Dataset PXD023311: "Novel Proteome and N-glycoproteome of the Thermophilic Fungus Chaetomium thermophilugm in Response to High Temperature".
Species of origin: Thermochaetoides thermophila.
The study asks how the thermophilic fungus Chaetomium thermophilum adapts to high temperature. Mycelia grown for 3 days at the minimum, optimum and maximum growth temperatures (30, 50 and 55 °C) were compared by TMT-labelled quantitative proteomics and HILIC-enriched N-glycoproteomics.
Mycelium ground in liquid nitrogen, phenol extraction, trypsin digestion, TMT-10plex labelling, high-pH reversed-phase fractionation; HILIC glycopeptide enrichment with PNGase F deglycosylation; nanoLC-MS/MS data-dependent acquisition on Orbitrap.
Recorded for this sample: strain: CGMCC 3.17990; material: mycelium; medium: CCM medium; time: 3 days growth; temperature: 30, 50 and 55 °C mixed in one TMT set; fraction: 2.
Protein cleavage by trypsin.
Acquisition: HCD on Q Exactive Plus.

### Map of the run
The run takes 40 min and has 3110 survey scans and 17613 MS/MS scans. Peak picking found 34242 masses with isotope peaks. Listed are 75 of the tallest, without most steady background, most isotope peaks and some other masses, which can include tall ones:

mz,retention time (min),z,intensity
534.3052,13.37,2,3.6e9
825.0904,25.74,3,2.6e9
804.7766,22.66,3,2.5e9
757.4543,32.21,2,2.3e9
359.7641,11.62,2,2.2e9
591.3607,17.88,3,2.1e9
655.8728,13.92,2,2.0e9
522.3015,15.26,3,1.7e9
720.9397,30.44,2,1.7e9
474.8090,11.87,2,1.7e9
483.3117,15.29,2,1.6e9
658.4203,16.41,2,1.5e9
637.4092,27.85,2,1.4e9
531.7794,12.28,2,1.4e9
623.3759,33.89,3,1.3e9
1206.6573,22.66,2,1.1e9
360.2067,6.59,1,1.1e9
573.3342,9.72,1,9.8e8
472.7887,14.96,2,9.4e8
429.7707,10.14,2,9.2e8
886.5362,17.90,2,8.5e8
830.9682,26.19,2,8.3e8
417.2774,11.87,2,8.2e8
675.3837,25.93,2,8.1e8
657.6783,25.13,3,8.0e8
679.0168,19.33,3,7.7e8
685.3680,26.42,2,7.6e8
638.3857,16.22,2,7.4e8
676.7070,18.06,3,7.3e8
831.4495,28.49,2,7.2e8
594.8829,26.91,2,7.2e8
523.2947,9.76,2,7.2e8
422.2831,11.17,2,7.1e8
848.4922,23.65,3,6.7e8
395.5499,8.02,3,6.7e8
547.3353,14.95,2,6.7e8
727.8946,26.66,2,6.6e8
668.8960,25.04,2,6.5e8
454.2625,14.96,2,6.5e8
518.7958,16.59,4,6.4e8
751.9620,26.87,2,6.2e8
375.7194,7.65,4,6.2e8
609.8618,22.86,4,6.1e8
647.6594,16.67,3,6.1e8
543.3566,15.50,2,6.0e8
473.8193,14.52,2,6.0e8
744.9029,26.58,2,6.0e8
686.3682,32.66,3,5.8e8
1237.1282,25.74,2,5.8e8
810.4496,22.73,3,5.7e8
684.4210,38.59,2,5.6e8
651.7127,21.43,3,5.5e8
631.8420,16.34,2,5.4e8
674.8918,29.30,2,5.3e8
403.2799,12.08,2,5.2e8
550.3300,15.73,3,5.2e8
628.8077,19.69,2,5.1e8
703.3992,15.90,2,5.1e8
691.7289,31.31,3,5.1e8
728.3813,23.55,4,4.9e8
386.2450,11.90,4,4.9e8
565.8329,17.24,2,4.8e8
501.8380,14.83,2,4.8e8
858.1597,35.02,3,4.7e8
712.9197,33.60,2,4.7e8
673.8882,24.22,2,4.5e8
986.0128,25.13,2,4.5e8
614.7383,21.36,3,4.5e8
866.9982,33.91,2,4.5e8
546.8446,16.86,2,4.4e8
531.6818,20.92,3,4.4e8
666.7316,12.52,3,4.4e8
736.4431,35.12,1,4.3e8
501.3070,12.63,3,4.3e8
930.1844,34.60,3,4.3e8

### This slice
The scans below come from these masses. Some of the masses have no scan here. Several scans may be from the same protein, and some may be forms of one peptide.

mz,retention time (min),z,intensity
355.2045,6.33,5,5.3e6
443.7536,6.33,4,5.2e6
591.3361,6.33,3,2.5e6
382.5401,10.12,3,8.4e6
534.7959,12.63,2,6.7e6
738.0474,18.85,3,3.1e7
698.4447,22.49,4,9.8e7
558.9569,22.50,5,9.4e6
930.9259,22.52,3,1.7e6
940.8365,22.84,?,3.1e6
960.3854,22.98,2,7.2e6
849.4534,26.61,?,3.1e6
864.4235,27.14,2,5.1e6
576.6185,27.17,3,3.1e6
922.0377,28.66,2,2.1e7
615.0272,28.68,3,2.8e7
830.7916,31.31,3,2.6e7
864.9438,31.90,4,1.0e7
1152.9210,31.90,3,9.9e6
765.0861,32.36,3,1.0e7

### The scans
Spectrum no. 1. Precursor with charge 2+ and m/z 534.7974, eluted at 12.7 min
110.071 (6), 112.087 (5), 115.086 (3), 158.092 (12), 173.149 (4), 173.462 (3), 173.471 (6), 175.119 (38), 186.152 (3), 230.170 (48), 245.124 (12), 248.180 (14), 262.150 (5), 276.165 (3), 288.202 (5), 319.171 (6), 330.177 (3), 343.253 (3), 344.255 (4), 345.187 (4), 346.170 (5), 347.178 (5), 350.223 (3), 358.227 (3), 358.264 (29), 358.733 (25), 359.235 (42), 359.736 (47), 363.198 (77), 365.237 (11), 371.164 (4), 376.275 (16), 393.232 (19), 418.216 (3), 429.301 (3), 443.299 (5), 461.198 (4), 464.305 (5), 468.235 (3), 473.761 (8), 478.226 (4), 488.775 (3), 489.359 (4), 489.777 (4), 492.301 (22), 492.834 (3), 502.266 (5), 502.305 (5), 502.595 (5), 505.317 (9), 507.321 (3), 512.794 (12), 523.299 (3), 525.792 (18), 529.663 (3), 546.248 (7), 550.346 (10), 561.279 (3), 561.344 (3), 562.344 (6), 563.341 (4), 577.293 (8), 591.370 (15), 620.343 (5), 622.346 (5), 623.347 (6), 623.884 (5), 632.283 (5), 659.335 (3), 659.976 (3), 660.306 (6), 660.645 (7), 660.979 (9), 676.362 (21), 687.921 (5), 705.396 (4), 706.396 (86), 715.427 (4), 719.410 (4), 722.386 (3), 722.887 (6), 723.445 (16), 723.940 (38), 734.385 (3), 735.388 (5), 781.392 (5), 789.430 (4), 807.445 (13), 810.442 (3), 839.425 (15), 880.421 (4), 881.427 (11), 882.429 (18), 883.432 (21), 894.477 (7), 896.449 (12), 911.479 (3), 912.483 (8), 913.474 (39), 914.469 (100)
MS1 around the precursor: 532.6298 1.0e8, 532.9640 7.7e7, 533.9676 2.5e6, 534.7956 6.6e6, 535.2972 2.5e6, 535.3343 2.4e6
Fragment annotation:
  175.119 y1
  262.150 y2
  363.198 y3
  478.226 y4
  577.293 y5
  676.362 y6
  393.232 b1
  492.301 b2
  591.370 b3
  706.396 b4
  807.445 b5
  894.477 b6
  158.092 y1-NH3
  245.124 y2-NH3
  345.187 y3-H2O
  346.170 y3-NH3
  461.198 y4-NH3
  659.335 y6-NH3
  789.430 b5-H2O
  365.237 a1
  464.305 a2
  525.792 precursor-H2O++
  112.087 immonium R-NH3
  230.170 whole tag
Candidate peptides:
* [+229.1629]-YVVDTSR	very strong
Protein: alcohol dehydrogenase (CTHT_0004620, G0RXX4, Chaetomium thermophilum)

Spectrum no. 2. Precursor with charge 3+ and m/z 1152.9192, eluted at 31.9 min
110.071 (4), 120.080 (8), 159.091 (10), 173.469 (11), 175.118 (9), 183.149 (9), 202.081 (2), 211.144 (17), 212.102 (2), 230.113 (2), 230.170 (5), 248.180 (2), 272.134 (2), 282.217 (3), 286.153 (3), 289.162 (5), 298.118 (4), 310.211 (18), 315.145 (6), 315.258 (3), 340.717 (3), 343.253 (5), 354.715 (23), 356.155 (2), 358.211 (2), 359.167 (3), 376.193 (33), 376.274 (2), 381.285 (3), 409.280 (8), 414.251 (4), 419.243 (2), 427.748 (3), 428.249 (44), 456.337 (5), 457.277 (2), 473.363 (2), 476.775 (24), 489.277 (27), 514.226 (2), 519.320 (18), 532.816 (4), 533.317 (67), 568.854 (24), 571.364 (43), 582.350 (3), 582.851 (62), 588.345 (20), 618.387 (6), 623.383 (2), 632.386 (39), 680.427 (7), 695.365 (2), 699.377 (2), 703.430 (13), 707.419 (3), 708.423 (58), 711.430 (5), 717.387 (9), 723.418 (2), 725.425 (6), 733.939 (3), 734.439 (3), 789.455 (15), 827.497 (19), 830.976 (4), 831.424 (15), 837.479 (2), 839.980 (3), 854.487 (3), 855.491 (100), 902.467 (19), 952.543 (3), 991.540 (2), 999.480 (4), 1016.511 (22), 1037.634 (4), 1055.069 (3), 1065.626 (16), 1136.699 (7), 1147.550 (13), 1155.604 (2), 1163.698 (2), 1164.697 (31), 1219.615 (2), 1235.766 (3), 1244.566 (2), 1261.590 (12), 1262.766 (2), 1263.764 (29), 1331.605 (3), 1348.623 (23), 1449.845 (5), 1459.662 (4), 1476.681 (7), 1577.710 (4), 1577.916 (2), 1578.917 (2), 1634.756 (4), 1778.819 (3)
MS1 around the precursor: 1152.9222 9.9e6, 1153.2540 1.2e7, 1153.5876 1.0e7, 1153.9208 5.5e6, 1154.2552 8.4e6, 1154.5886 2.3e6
Fragment annotation:
  175.118 y1
  289.162 y2
  376.193 y3
  489.277 y4
  588.345 y5
  717.387 y6
  831.424 y7
  902.467 y8
  1016.511 y9
  1147.550 y10
  1261.590 y11
  1348.623 y12
  1476.681 y13
  1634.756 y15
  1778.819 y17
  343.253 b1
  456.337 b2
  571.364 b3
  708.423 b4
  354.715 b4++
  855.491 b5
  428.249 b5++
  952.543 b6
  476.775 b6++
  1065.626 b7
  533.317 b7++
  1164.697 b8
  582.851 b8++
  1263.764 b9
  632.386 b9++
  1449.845 b10
  725.425 b10++
  789.455 b11++
  839.980 b12++
  1055.069 b17++
  1155.604 b19++
  272.134 y2-NH3
  359.167 y3-NH3
  699.377 y6-H2O
  999.480 y9-NH3
  1244.566 y11-NH3
  1331.605 y12-NH3
  1459.662 y13-NH3
  837.479 b5-H2O
  419.243 b5-H2O++
  623.383 b9-H2O++
  830.976 b12-H2O++
  315.258 a1
  680.427 a4
  827.497 a5
  1037.634 a7
  1136.699 a8
  1235.766 a9
  183.149 int(PL-CO)
  202.081 int(SN)
  211.144 int(PL)
  212.102 int(QT-H2O)
  230.113 int(QT)
  286.153 int(VW)
  310.211 int(PLV)
  315.145 int(WQ)
  358.211 int(FPL)
  409.280 int(PLVV)
  457.277 int(FPLV)
  723.418 int(PLVVWQ)
  110.071 immonium H
  120.080 immonium F
  159.091 immonium W
  230.170 whole tag
Candidate peptides:
* [+229.1629]-LIDHFPLVVWQTGSGTQSNMNANEVISNR	very strong
Protein: fumarate hydratase (CTHT_0012530, G0S168, Chaetomium thermophilum)

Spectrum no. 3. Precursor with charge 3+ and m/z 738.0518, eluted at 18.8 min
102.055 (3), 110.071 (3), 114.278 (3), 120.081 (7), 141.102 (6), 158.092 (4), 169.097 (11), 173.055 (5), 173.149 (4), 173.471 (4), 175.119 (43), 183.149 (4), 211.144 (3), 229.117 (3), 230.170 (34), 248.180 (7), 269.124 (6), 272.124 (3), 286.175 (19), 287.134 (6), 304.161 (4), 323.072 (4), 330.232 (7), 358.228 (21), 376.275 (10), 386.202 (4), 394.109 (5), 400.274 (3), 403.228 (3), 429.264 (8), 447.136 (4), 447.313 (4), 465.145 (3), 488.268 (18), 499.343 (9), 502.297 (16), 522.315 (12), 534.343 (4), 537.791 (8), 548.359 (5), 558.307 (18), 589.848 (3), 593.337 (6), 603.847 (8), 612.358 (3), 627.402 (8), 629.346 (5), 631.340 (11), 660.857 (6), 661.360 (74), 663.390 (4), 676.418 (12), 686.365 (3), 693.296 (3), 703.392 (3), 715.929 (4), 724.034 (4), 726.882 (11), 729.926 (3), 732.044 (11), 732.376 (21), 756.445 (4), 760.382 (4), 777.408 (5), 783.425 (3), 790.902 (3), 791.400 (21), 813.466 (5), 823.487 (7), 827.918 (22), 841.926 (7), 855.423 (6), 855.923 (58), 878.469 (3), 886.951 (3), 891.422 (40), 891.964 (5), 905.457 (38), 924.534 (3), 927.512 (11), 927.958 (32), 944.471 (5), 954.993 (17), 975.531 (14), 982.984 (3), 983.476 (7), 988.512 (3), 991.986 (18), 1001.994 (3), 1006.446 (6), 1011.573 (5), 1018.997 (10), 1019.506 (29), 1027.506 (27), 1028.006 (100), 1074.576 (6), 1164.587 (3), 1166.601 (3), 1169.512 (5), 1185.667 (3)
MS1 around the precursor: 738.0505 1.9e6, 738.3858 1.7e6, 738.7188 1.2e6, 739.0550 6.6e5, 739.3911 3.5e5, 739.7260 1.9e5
Fragment annotation:
  175.119 y1
  304.161 y2
  403.228 y3
  502.297 y4
  631.340 y5
  760.382 y6
  891.422 y7
  1006.446 y8
  1169.512 y9
  827.918 y12++
  927.958 y14++
  358.228 b1
  429.264 b2
  558.307 b3
  629.346 b4
  686.365 b5
  522.315 b6++
  603.847 b7++
  661.360 b8++
  726.882 b9++
  791.400 b10++
  855.923 b11++
  905.457 b12++
  954.993 b13++
  1019.506 b14++
  158.092 y1-NH3
  287.134 y2-NH3
  386.202 y3-NH3
  330.232 a1
  732.044 precursor-H2O+++
  732.376 precursor-NH3+++
  229.117 int(EV)
  272.124 int(AEA)
  102.055 immonium E
  230.170 whole tag
Candidate peptides:
* [+229.1629]-QAEAGK[+229.1629]YDMEEVVER	strong
Protein: Mitochondrial import inner membrane translocase subunit TIM16 (CTHT_0044620, G0S956, Chaetomium thermophilum)

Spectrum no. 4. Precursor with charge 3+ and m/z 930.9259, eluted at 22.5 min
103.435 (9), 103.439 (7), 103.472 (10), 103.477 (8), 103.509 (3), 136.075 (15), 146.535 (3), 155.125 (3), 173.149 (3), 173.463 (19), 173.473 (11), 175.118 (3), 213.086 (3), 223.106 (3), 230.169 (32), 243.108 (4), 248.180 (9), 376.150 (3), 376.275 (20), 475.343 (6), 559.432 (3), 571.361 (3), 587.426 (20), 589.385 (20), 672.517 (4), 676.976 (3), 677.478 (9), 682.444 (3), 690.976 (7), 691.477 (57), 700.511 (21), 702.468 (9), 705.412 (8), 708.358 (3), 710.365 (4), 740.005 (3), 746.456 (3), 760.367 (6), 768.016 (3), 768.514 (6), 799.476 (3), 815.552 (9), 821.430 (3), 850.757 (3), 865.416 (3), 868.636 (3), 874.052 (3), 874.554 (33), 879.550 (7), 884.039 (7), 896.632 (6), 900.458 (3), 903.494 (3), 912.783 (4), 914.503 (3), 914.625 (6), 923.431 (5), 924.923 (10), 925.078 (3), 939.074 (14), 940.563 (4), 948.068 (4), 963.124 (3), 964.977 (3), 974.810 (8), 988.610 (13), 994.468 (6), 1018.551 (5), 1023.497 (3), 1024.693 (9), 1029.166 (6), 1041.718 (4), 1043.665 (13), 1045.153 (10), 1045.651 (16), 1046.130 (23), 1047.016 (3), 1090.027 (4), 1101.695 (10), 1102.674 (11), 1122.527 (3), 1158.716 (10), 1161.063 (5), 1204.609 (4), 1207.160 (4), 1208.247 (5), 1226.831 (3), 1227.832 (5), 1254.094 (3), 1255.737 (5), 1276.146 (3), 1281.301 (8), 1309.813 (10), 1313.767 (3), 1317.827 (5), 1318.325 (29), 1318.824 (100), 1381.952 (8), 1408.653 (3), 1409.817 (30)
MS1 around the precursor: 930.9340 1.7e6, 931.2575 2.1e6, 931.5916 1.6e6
Fragment annotation:
  376.275 y1
  475.343 y2
  589.385 y3
  702.468 y4
  815.552 y5
  914.625 y6
  1043.665 y7
  1255.737 y9
  1409.817 y11
  705.412 y11++
  884.039 y12++
  948.068 y13++
  1046.130 y15++
  1102.674 y16++
  587.426 b1
  700.511 b2
  896.632 b4
  1024.693 b5
  1381.952 b6
  691.477 b6++
  740.005 b7++
  768.514 b8++
  874.554 b10++
  939.074 b11++
  988.610 b12++
  1045.153 b13++
  1101.695 b14++
  1208.247 b16++
  559.432 a1
  672.517 a2
  868.636 a4
  924.923 precursor-H2O+++
  213.086 int(PD)
  682.444 int(PVQK[+229.1629])
  230.169 whole tag
  1045.651 b13++ 13C
Candidate peptides:
* [+229.1629]-K[+229.1629]IPVQK[+229.1629]PGPDEVLINVK[+229.1629]	very strong
Protein: alcohol dehydrogenase (CTHT_0004620, G0RXX4, Chaetomium thermophilum)

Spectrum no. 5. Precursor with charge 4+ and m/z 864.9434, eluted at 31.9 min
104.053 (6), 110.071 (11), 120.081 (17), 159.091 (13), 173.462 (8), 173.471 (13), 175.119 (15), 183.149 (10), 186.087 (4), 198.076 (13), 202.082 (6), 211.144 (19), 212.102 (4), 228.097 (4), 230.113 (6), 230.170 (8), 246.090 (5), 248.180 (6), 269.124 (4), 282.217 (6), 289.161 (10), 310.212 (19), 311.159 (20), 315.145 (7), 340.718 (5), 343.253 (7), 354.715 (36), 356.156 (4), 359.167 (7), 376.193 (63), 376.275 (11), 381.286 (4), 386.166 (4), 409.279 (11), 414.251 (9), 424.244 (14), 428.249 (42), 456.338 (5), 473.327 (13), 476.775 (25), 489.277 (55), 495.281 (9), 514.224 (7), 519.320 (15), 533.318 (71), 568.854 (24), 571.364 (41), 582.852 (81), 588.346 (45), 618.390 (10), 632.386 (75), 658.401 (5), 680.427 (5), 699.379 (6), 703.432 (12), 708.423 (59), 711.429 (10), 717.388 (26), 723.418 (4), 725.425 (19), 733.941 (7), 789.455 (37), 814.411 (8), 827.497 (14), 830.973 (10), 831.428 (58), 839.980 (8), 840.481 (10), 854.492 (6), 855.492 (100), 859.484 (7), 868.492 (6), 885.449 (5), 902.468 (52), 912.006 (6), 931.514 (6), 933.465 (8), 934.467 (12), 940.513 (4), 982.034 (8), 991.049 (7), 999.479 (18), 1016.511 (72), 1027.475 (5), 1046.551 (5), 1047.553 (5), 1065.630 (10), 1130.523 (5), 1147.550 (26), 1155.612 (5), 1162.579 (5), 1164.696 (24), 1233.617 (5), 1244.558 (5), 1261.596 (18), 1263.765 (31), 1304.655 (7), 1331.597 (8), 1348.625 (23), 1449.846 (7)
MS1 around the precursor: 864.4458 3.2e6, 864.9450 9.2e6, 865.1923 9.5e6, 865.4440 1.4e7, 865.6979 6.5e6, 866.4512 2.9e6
Same neutral mass as scan 2, at another charge and at about the same time. Recurring here: that scan's y5, y6, y7, y8, y9, y10, y11 and y12.
Fragment annotation:
  175.119 y1
  289.161 y2
  376.193 y3
  489.277 y4
  588.346 y5
  717.388 y6
  831.428 y7
  902.468 y8
  1016.511 y9
  1147.550 y10
  1261.596 y11
  1348.625 y12
  343.253 b1
  456.338 b2
  571.364 b3
  708.423 b4
  354.715 b4++
  855.492 b5
  428.249 b5++
  476.775 b6++
  1065.630 b7
  533.318 b7++
  1164.696 b8
  582.852 b8++
  1263.765 b9
  632.386 b9++
  1449.846 b10
  725.425 b10++
  789.455 b11++
  839.980 b12++
  868.492 b13++
  912.006 b14++
  940.513 b15++
  991.049 b16++
  1155.612 b19++
  359.167 y3-NH3
  699.379 y6-H2O
  814.411 y7-NH3
  885.449 y8-NH3
  999.479 y9-NH3
  1130.523 y10-NH3
  1244.558 y11-NH3
  1331.597 y12-NH3
  830.973 b12-H2O++
  859.484 b13-H2O++
  931.514 b15-H2O++
  982.034 b16-H2O++
  1046.551 b17-NH3++
  1304.655 b22-H2O++
  680.427 a4
  827.497 a5
  183.149 int(PL-CO)
  186.087 int(NA)
  202.082 int(SN)
  211.144 int(PL)
  212.102 int(QT-H2O)
  230.113 int(QT)
  246.090 int(NM)
  310.212 int(PLV)
  315.145 int(WQ)
  409.279 int(PLVV)
  723.418 int(PLVVWQ)
  104.053 immonium M
  110.071 immonium H
  120.081 immonium F
  159.091 immonium W
  230.170 whole tag
  840.481 b12++ 13C
Candidate peptides:
* [+229.1629]-LIDHFPLVVWQTGSGTQSNMNANEVISNR	very strong
Protein: fumarate hydratase (CTHT_0012530, G0S168, Chaetomium thermophilum)

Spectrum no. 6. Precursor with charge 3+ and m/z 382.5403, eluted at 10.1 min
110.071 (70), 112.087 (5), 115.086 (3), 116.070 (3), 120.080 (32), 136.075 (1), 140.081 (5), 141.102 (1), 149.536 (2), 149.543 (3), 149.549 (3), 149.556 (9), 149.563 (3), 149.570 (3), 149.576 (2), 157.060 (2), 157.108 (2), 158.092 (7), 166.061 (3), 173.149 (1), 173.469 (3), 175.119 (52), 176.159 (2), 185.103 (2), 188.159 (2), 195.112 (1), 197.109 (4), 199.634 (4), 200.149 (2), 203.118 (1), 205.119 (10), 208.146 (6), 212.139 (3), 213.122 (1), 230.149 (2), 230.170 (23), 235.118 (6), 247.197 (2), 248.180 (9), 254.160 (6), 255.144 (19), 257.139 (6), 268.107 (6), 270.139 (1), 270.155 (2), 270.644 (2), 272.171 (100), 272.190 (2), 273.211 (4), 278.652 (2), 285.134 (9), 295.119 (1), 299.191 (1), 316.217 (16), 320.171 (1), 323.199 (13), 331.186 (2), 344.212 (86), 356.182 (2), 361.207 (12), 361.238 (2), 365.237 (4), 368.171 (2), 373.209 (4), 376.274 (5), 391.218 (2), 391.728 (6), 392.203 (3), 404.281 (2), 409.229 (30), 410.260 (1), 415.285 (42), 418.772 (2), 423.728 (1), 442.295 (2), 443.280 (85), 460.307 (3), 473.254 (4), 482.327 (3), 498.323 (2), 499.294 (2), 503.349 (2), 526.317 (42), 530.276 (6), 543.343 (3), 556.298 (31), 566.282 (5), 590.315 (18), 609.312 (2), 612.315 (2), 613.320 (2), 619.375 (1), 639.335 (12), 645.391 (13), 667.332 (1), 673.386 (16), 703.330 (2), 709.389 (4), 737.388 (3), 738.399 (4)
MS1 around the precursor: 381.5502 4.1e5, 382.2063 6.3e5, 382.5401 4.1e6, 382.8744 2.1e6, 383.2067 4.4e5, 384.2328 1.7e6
Fragment annotation:
  175.119 y1
  272.171 y2
  409.229 y3
  205.119 y3++
  556.298 y4
  278.652 y4++
  703.330 y5
  344.212 b1
  443.280 b2
  590.315 b3
  737.388 b4
  157.108 y1-H2O
  158.092 y1-NH3
  254.160 y2-H2O
  255.144 y2-NH3
  391.218 y3-H2O
  392.203 y3-NH3
  270.139 y4-NH3++
  639.335 y5-CH4SO
  738.399 y6-CH4SO
  526.317 b3-CH4SO
  673.386 b4-CH4SO
  316.217 a1
  415.285 a2
  709.389 a4
  361.207 precursor-CH4SO+++
  235.118 int(HP)
  257.139 int(FH-CO)
  285.134 int(FH)
  110.071 immonium H
  112.087 immonium R-NH3
  120.080 immonium F
  230.170 whole tag
Candidate peptides:
* [+229.1629]-NVM[+15.9949]FHPR	very strong
Protein: T-complex protein 1 subunit gamma (CTHT_0002430, G0RZC0, Chaetomium thermophilum)

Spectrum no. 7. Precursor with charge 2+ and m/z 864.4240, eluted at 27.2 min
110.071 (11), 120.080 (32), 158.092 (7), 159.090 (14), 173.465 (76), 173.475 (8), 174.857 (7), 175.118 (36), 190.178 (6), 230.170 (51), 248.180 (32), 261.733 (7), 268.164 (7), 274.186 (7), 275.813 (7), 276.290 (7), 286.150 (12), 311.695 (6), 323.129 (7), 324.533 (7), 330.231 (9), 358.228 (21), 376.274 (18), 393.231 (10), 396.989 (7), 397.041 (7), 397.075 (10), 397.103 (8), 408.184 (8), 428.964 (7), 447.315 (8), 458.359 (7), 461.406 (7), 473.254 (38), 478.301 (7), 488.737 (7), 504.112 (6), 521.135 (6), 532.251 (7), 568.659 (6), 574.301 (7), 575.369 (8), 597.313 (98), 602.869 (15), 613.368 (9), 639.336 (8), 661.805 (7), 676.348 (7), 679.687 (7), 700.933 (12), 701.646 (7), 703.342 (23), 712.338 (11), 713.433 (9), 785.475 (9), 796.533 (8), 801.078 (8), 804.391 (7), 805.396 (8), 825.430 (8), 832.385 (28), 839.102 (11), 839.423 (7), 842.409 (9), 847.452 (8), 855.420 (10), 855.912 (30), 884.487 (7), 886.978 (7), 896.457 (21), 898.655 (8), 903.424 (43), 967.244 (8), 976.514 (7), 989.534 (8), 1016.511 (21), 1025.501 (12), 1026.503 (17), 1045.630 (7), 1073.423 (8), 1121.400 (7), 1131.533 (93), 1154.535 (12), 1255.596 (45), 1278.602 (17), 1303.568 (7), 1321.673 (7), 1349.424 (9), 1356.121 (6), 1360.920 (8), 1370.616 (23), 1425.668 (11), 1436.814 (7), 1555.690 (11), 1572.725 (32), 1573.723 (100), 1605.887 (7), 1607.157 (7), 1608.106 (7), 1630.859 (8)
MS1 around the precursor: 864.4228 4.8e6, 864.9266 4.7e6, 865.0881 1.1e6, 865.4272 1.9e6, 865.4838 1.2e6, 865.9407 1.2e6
Fragment annotation:
  175.118 y1
  597.313 y4
  712.338 y5
  825.430 y6
  896.457 y7
  1025.501 y8
  1154.535 y9
  1255.596 y10
  1370.616 y11
  358.228 b1
  473.254 b2
  574.301 b3
  703.342 b4
  832.385 b5
  903.424 b6
  1016.511 b7
  1131.533 b8
  1278.602 b9
  1425.668 b10
  158.092 y1-NH3
  286.150 y2-NH3
  330.231 a1
  804.391 a5
  855.420 precursor-H2O++
  855.912 precursor-NH3++
  120.080 immonium F
  230.170 whole tag
Candidate peptides:
* [+229.1629]-QDTQ[+0.9840]EAIDFFQR	very strong
Protein: alcohol dehydrogenase (CTHT_0004620, G0RXX4, Chaetomium thermophilum)

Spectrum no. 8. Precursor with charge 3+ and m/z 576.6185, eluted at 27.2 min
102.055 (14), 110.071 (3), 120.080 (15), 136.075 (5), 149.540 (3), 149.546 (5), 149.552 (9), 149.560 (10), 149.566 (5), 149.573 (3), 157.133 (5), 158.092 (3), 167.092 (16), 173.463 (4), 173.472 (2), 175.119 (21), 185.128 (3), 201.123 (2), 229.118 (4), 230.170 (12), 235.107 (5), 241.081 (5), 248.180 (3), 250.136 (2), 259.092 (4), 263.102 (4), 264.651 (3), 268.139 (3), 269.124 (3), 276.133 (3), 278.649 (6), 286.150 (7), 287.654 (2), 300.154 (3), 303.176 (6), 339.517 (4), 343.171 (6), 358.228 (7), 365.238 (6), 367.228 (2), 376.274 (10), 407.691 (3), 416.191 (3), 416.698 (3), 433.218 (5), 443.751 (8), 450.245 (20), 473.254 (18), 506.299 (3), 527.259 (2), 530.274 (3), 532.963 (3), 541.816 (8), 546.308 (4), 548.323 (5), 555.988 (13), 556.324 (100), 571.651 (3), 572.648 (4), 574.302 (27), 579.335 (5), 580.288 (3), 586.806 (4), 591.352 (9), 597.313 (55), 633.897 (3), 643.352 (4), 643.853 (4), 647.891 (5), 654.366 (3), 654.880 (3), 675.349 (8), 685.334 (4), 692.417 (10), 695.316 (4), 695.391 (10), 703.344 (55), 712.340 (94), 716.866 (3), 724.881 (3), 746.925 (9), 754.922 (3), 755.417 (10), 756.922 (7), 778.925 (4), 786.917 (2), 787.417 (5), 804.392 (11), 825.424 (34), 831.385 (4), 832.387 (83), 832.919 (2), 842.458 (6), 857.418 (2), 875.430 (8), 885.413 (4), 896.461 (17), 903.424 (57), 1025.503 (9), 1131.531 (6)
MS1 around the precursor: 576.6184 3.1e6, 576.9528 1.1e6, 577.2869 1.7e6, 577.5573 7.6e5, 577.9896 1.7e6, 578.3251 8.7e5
The same neutral mass as scan 7, in a different charge state and at about the same time. Shared peaks include scan 7's b6, b8, y1, y4, y5, y6, y7 and y8.
Fragment annotation:
  175.119 y1
  303.176 y2
  450.245 y3
  597.313 y4
  712.340 y5
  825.424 y6
  896.461 y7
  1025.503 y8
  358.228 b1
  473.254 b2
  574.302 b3
  703.344 b4
  832.387 b5
  903.424 b6
  1131.531 b8
  158.092 y1-NH3
  286.150 y2-NH3
  433.218 y3-NH3
  580.288 y4-NH3
  695.316 y5-NH3
  685.334 b4-H2O
  885.413 b6-H2O
  546.308 a3
  675.349 a4
  804.392 a5
  875.430 a6
  157.133 int(AI-CO)
  185.128 int(AI)
  201.123 int(ID-CO)
  229.118 int(ID)
  235.107 int(DF-CO)
  241.081 int(Q[+0.9840]E-H2O)
  259.092 int(Q[+0.9840]E)
  263.102 int(DF)
  276.133 int(FQ)
  300.154 int(AID)
  102.055 immonium E
  120.080 immonium F
  230.170 whole tag
Candidate peptides:
* [+229.1629]-QDTQ[+0.9840]EAIDFFQR	very strong
Protein: alcohol dehydrogenase (CTHT_0004620, G0RXX4, Chaetomium thermophilum)

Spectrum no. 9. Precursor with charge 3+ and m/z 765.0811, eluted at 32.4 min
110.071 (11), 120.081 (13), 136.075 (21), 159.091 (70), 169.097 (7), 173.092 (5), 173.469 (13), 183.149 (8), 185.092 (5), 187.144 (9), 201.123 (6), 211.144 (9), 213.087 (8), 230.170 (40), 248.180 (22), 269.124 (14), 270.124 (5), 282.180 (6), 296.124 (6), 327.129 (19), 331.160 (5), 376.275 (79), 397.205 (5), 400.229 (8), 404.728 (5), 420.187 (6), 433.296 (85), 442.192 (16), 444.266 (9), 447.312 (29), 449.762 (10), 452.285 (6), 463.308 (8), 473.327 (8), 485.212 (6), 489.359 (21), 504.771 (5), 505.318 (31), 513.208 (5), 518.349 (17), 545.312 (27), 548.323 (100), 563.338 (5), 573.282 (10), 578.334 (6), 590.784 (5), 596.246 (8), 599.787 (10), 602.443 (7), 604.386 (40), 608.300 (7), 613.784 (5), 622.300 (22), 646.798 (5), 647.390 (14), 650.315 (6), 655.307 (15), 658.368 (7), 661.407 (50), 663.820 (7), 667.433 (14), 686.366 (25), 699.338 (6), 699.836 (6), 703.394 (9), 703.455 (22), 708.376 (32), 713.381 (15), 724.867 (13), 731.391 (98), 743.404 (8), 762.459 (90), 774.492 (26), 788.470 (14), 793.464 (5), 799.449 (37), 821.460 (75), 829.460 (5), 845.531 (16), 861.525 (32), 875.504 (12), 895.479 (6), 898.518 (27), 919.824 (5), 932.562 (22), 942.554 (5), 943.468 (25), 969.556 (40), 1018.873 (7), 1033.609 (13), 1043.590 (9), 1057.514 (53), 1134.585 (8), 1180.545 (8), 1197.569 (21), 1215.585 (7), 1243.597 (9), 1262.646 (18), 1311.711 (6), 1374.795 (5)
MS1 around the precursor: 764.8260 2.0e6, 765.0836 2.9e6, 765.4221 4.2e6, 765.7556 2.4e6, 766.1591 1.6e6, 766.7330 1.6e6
Fragment annotation:
  376.275 y1
  505.318 y2
  604.386 y3
  703.455 y4
  774.492 y5
  845.531 y6
  708.376 b4
  821.460 b5
  1134.585 b8
  1262.646 b9
  793.464 a5
  442.192 int(PSEQ)
  120.081 immonium F
  159.091 immonium W
  230.170 whole tag
Candidate peptides:
* [+229.1629]-TTFEIPSEQWAAVVEK[+229.1629]	strong
Protein: alcohol dehydrogenase (CTHT_0004620, G0RXX4, Chaetomium thermophilum)

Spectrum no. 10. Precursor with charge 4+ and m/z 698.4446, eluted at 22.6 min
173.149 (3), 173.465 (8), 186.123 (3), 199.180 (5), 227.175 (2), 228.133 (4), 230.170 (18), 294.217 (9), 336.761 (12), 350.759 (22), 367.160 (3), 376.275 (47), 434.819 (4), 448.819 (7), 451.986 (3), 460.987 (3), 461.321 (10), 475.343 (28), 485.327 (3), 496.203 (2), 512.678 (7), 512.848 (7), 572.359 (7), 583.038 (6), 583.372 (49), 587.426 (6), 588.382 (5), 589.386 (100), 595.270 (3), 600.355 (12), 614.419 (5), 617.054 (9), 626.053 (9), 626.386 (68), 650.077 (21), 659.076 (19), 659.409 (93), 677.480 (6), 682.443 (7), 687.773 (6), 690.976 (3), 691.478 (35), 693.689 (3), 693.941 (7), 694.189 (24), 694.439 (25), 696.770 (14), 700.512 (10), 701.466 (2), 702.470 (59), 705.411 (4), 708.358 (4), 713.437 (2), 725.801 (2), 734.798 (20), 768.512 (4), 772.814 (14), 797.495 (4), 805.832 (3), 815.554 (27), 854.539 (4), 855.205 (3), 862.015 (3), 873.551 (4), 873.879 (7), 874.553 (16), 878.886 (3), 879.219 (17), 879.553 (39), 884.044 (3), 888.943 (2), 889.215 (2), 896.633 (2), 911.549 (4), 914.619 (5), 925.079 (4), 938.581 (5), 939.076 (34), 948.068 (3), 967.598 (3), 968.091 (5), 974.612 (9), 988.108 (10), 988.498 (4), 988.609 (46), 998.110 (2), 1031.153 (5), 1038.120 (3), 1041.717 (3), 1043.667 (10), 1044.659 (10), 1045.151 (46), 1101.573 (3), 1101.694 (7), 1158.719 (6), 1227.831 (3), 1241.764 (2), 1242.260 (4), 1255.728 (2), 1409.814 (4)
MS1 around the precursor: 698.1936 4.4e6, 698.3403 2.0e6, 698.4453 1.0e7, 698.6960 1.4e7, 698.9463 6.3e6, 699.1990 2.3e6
The same neutral mass as scan 4, at another charge and at about the same time. The peaks in common include scan 4's y4, y5, y6, y7, y11, y11++, y12++ and y13++.
Fragment annotation:
  376.275 y1
  475.343 y2
  589.386 y3
  702.470 y4
  815.554 y5
  914.619 y6
  1043.667 y7
  1409.814 y11
  705.411 y11++
  884.044 y12++
  948.068 y13++
  587.426 b1
  294.217 b1++
  700.512 b2
  350.759 b2++
  896.633 b4
  448.819 b4++
  512.848 b5++
  691.478 b6++
  461.321 b6+++
  768.512 b8++
  512.678 b8+++
  874.553 b10++
  583.372 b10+++
  939.076 b11++
  626.386 b11+++
  988.609 b12++
  659.409 b12+++
  1045.151 b13++
  1101.694 b14++
  734.798 b14+++
  1158.719 b15++
  772.814 b15+++
  805.832 b16+++
  572.359 y3-NH3
  693.941 precursor-H2O++++
  694.189 precursor-NH3++++
  199.180 int(LI-CO)
  227.175 int(LI)
  228.133 int(VQ)
  367.160 int(PGPD)
  496.203 int(PGPDE)
  595.270 int(PGPDEV)
  682.443 int(PVQK[+229.1629])
  230.170 whole tag
  694.439 precursor-NH3++++ 13C
Candidate peptides:
* [+229.1629]-K[+229.1629]IPVQK[+229.1629]PGPDEVLINVK[+229.1629]	very strong
Protein: alcohol dehydrogenase (CTHT_0004620, G0RXX4, Chaetomium thermophilum)

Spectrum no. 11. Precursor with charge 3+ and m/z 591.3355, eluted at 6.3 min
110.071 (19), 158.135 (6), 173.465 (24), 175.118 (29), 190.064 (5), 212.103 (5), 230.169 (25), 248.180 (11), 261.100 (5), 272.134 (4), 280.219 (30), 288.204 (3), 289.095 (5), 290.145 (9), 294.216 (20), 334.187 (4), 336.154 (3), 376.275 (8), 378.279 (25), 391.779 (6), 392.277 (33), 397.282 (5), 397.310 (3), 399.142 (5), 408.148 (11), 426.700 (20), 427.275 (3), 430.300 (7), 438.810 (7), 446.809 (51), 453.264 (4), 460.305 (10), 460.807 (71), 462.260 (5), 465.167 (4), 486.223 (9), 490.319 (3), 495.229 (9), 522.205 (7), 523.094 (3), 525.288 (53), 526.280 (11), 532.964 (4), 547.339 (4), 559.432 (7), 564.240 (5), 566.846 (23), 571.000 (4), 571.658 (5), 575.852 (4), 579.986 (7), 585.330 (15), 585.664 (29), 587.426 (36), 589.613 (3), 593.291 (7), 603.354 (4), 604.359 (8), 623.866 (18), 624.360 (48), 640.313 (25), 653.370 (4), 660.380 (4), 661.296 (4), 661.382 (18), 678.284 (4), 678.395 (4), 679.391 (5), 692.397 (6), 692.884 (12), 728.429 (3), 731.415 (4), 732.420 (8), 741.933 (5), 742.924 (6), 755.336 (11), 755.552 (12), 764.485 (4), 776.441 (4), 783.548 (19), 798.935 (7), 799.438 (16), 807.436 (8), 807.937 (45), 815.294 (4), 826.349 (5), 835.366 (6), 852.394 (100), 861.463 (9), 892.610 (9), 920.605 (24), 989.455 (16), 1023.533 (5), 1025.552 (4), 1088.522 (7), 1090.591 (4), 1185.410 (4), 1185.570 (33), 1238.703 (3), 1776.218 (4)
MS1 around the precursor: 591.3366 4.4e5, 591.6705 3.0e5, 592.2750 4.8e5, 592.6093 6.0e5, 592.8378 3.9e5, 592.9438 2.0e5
Fragment annotation:
  175.118 y1
  525.288 y4
  640.313 y5
  755.336 y6
  852.394 y7
  426.700 y7++
  989.455 y8
  495.229 y8++
  1088.522 y9
  1185.570 y10
  593.291 y10++
  587.426 b1
  294.216 b1++
  783.548 b3
  392.277 b3++
  920.605 b4
  460.807 b4++
  566.846 b6++
  624.360 b7++
  692.884 b8++
  799.438 b10++
  272.134 y2-NH3
  835.366 y7-NH3
  486.223 y8-H2O++
  559.432 a1
  755.552 a3
  892.610 a4
  585.330 precursor-H2O+++
  585.664 precursor-NH3+++
  334.187 int(PVH)
  564.240 int(PN[+0.9840]DHV)
  661.296 int(PVHPN[+0.9840]D)
  678.284 int(PN[+0.9840]DHVN)
  110.071 immonium H
  230.169 whole tag
Candidate peptides:
* [+229.1629]-K[+229.1629]PVHPN[+0.9840]DHVNR	very strong
Protein: fumarate hydratase (CTHT_0012530, G0S168, Chaetomium thermophilum)

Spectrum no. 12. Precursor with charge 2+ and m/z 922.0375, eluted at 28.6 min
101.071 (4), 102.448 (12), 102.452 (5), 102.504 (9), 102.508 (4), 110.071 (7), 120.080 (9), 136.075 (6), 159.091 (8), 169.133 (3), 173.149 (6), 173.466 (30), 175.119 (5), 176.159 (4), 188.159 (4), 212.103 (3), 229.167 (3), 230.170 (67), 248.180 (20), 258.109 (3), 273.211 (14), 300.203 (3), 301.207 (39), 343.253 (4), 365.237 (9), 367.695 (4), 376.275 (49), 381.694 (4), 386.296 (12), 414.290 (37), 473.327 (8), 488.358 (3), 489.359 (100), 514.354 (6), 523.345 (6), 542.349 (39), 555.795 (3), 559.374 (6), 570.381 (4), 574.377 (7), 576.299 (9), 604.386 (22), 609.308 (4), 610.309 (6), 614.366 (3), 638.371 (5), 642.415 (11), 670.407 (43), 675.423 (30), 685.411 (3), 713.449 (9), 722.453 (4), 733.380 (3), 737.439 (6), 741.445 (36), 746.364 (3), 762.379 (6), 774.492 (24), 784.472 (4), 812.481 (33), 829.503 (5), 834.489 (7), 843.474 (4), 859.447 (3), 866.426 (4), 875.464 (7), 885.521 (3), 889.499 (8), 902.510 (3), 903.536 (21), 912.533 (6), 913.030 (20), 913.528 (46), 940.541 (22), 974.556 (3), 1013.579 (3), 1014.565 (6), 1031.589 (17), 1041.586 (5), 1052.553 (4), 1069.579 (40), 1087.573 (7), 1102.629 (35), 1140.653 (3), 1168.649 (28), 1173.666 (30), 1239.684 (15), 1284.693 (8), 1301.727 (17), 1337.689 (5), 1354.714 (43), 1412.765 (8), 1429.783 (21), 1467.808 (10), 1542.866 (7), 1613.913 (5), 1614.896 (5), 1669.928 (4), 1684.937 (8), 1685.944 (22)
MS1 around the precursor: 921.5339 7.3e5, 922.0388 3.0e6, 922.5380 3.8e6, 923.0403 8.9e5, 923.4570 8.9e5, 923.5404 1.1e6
Fragment annotation:
  376.275 y1
  489.359 y2
  604.386 y3
  675.423 y4
  774.492 y5
  903.536 y6
  1031.589 y7
  1102.629 y8
  1173.666 y9
  1301.727 y10
  1429.783 y11
  1542.866 y12
  301.207 b1
  414.290 b2
  542.349 b3
  670.407 b4
  741.445 b5
  812.481 b6
  940.541 b7
  1069.579 b8
  1168.649 b9
  1239.684 b10
  1354.714 b11
  1467.808 b12
  885.521 y6-H2O
  1013.579 y7-H2O
  1014.565 y7-NH3
  1284.693 y10-NH3
  1412.765 y11-NH3
  1052.553 b8-NH3
  1337.689 b11-NH3
  273.211 a1
  386.296 a2
  514.354 a3
  642.415 a4
  713.449 a5
  1041.586 a8
  1140.653 a9
  913.030 precursor-H2O++
  913.528 precursor-NH3++
  258.109 int(QE)
  101.071 immonium Q
  230.170 whole tag
Candidate peptides:
* [+229.1629]-AIQQAAQEVADLK[+229.1629]	very strong
Protein: fumarate hydratase (CTHT_0012530, G0S168, Chaetomium thermophilum)

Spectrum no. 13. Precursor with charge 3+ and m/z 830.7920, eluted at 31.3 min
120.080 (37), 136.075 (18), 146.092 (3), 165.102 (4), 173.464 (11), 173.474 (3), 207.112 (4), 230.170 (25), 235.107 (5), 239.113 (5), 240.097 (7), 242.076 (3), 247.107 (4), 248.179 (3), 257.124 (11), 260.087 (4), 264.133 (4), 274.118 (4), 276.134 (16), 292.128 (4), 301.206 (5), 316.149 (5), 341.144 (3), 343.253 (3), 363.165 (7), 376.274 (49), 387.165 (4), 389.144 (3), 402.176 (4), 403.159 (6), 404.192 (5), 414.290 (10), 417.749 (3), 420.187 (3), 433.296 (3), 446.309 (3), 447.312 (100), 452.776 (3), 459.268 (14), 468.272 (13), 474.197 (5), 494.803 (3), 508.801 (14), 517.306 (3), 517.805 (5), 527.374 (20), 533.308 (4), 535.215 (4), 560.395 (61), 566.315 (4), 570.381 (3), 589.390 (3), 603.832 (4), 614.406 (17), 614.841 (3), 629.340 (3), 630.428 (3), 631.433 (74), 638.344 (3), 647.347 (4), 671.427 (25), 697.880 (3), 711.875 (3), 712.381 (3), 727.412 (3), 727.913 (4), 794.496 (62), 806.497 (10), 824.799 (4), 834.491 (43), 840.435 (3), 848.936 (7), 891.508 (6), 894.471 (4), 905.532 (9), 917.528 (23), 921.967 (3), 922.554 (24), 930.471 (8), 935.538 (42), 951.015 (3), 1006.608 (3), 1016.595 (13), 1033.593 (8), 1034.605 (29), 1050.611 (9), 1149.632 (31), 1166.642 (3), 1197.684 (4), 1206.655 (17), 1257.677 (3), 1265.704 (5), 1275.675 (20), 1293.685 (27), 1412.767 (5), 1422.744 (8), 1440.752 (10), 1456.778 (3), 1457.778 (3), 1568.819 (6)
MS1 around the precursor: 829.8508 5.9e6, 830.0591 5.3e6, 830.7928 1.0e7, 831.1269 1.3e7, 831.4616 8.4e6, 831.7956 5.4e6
Fragment annotation:
  376.274 y1
  447.312 y2
  560.395 y3
  631.433 y4
  794.496 y5
  922.554 y6
  1050.611 y7
  1197.684 y8
  301.206 b1
  414.290 b2
  527.374 b3
  614.406 b4
  671.427 b5
  834.491 b6
  935.538 b7
  1034.605 b8
  1149.632 b9
  1206.655 b10
  1293.685 b11
  1440.752 b12
  1568.819 b13
  905.532 y6-NH3
  1033.593 y7-NH3
  930.471 y15-NH3++
  917.528 b7-H2O
  1016.595 b8-H2O
  1275.675 b11-H2O
  1422.744 b12-H2O
  806.497 a6
  1006.608 a8
  1412.767 a12
  207.112 int(SF-CO)
  235.107 int(SF)
  242.076 int(DGS-H2O)
  257.124 int(QQ)
  260.087 int(DGS)
  264.133 int(QY-CO)
  276.134 int(FQ)
  292.128 int(QY)
  316.149 int(TVD)
  363.165 int(SFQ)
  404.192 int(FQQ)
  420.187 int(QQY)
  120.080 immonium F
  136.075 immonium Y
  230.170 whole tag
Candidate peptides:
* [+229.1629]-ALLSGYTVDGSFQQYAIAK[+229.1629]	very strong
Protein: alcohol dehydrogenase (CTHT_0004620, G0RXX4, Chaetomium thermophilum)

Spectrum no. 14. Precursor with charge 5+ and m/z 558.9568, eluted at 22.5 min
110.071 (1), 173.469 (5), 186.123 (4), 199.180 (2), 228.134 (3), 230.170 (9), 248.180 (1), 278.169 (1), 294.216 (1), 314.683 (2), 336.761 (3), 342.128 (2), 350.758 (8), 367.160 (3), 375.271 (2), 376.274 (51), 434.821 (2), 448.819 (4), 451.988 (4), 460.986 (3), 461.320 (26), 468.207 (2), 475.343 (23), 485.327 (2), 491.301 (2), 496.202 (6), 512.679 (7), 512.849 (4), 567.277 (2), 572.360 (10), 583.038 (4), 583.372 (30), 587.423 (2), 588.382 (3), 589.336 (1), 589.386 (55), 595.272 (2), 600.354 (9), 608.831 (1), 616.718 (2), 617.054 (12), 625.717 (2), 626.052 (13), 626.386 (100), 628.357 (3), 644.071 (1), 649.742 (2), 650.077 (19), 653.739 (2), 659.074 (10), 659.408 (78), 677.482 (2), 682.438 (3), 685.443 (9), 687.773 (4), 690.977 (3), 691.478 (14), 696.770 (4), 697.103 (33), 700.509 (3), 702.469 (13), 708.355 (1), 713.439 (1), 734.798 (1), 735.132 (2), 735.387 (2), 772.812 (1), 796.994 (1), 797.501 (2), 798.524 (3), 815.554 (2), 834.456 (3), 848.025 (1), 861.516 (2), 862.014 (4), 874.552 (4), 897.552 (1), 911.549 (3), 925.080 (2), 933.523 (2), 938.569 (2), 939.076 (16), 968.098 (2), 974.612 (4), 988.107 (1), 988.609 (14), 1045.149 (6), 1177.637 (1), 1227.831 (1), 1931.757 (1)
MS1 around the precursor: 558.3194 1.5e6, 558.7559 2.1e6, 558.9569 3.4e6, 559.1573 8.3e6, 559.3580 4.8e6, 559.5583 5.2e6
The same neutral mass as scan 10, in a different charge state and at about the same time. Recurring here: that scan's b13++, b14+++, b15+++, y1, y2, y3, y4 and y5.
Fragment annotation:
  376.274 y1
  475.343 y2
  589.386 y3
  702.469 y4
  815.554 y5
  587.423 b1
  294.216 b1++
  700.509 b2
  350.758 b2++
  448.819 b4++
  512.849 b5++
  691.478 b6++
  461.320 b6+++
  512.679 b8+++
  874.552 b10++
  583.372 b10+++
  939.076 b11++
  626.386 b11+++
  988.609 b12++
  659.408 b12+++
  1045.149 b13++
  697.103 b13+++
  734.798 b14+++
  772.812 b15+++
  572.360 y3-NH3
  685.443 y4-NH3
  798.524 y5-NH3
  228.134 int(VQ)
  342.128 int(PDE)
  367.160 int(PGPD)
  496.202 int(PGPDE)
  595.272 int(PGPDEV)
  230.170 whole tag
  735.132 b14+++ 13C
Candidate peptides:
* [+229.1629]-K[+229.1629]IPVQK[+229.1629]PGPDEVLINVK[+229.1629]	very strong
Protein: alcohol dehydrogenase (CTHT_0004620, G0RXX4, Chaetomium thermophilum)

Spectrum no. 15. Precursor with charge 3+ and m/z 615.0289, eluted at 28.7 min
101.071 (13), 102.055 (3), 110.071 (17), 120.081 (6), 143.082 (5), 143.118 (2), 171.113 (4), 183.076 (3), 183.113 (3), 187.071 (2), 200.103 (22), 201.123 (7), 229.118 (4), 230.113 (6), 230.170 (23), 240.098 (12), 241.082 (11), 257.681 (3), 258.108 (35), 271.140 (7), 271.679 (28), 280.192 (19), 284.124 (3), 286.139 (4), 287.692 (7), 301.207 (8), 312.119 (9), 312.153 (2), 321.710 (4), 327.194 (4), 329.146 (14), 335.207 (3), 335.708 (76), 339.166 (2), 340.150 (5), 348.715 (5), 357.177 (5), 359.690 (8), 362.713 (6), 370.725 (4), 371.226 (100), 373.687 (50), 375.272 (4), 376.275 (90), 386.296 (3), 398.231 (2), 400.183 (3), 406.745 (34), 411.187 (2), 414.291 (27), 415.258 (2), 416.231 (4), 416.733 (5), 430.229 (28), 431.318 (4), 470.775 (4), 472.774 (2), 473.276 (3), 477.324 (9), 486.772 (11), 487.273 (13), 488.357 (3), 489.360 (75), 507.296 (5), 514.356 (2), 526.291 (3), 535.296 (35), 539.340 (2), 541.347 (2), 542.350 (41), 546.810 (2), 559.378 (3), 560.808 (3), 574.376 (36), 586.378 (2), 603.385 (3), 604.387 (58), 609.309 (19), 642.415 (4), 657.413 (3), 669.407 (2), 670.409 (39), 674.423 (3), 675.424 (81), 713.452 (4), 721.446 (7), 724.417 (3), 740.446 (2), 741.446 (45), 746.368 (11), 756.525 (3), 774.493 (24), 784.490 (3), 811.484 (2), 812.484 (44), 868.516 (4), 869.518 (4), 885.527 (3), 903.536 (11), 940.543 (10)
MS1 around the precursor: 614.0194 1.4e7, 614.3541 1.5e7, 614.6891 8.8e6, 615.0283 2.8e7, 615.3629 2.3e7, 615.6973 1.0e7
The same neutral mass as scan 12, at another charge and at about the same time. The peaks in common include that scan's b6, b7, y1, y2, y3, y4, y5 and y6.
Fragment annotation:
  376.275 y1
  489.360 y2
  604.387 y3
  675.424 y4
  774.493 y5
  903.536 y6
  301.207 b1
  414.291 b2
  542.350 b3
  670.409 b4
  741.446 b5
  812.484 b6
  940.543 b7
  586.378 y3-H2O
  657.413 y4-H2O
  885.527 y6-H2O
  507.296 y7-H2O++
  724.417 b5-NH3
  386.296 a2
  514.356 a3
  642.415 a4
  713.452 a5
  784.490 a6
  143.082 int(AA)
  143.118 int(VA-CO)
  171.113 int(VA)
  187.071 int(AD)
  200.103 int(QA)
  201.123 int(EV-CO)
  229.118 int(EV)
  230.113 int(QE-CO)
  240.098 int(QE-H2O)
  258.108 int(QE)
  271.140 int(QAA)
  286.139 int(VAD)
  329.146 int(AQE)
  339.166 int(QEV-H2O)
  357.177 int(QEV)
  400.183 int(AAQE)
  101.071 immonium Q
  102.055 immonium E
  230.170 whole tag
Candidate peptides:
* [+229.1629]-AIQQAAQEVADLK[+229.1629]	very strong
Protein: fumarate hydratase (CTHT_0012530, G0S168, Chaetomium thermophilum)
Likely also present: [+229.1629]-TYDHLLFFPTK[+229.1629] [z=3] - y2 477.324, y3 574.376, b3 609.309, y4 721.446, b4 746.368, y5 868.516

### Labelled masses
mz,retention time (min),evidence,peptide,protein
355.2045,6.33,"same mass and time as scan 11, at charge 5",[+229.1629]-K[+229.1629]PVHPN[+0.9840]DHVNR,fumarate hydratase (G0S168)
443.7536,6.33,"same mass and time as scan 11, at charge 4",[+229.1629]-K[+229.1629]PVHPN[+0.9840]DHVNR,fumarate hydratase (G0S168)
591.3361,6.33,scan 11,[+229.1629]-K[+229.1629]PVHPN[+0.9840]DHVNR,fumarate hydratase (G0S168)
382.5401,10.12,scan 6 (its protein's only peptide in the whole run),[+229.1629]-NVM[+15.9949]FHPR,T-complex protein 1 subunit gamma (G0RZC0) (rests on one peptide)
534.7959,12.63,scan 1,[+229.1629]-YVVDTSR,alcohol dehydrogenase (G0RXX4)
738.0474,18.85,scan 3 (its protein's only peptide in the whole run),[+229.1629]-QAEAGK[+229.1629]YDMEEVVER,Mitochondrial import inner membrane translocase subunit TIM16 (G0S956) (rests on one peptide)
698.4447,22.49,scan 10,[+229.1629]-K[+229.1629]IPVQK[+229.1629]PGPDEVLINVK[+229.1629],alcohol dehydrogenase (G0RXX4)
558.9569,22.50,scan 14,[+229.1629]-K[+229.1629]IPVQK[+229.1629]PGPDEVLINVK[+229.1629],alcohol dehydrogenase (G0RXX4)
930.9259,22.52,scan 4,[+229.1629]-K[+229.1629]IPVQK[+229.1629]PGPDEVLINVK[+229.1629],alcohol dehydrogenase (G0RXX4)
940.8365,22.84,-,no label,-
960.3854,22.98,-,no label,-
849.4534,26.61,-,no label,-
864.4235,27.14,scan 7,[+229.1629]-QDTQ[+0.9840]EAIDFFQR,alcohol dehydrogenase (G0RXX4)
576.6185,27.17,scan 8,[+229.1629]-QDTQ[+0.9840]EAIDFFQR,alcohol dehydrogenase (G0RXX4)
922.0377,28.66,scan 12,[+229.1629]-AIQQAAQEVADLK[+229.1629],fumarate hydratase (G0S168)
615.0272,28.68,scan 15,[+229.1629]-AIQQAAQEVADLK[+229.1629],fumarate hydratase (G0S168)
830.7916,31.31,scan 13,[+229.1629]-ALLSGYTVDGSFQQYAIAK[+229.1629],alcohol dehydrogenase (G0RXX4)
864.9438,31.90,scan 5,[+229.1629]-LIDHFPLVVWQTGSGTQSNMNANEVISNR,fumarate hydratase (G0S168)
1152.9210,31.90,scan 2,[+229.1629]-LIDHFPLVVWQTGSGTQSNMNANEVISNR,fumarate hydratase (G0S168)
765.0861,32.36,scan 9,[+229.1629]-TTFEIPSEQWAAVVEK[+229.1629],alcohol dehydrogenase (G0RXX4)

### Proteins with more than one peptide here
- Scans 1, 4, 7, 8, 9, 10, 13 and 14: 5 peptides of alcohol dehydrogenase (CTHT_0004620, G0RXX4, Chaetomium thermophilum). These scans cover residues 2-17, 26-42, 118-136, 305-316 and 347-353 of its 353 residues.
- Scans 2, 5, 11, 12 and 15: 3 peptides of fumarate hydratase (CTHT_0012530, G0S168, Chaetomium thermophilum). These scans cover residues 147-188 and 201-211 of its 544 residues.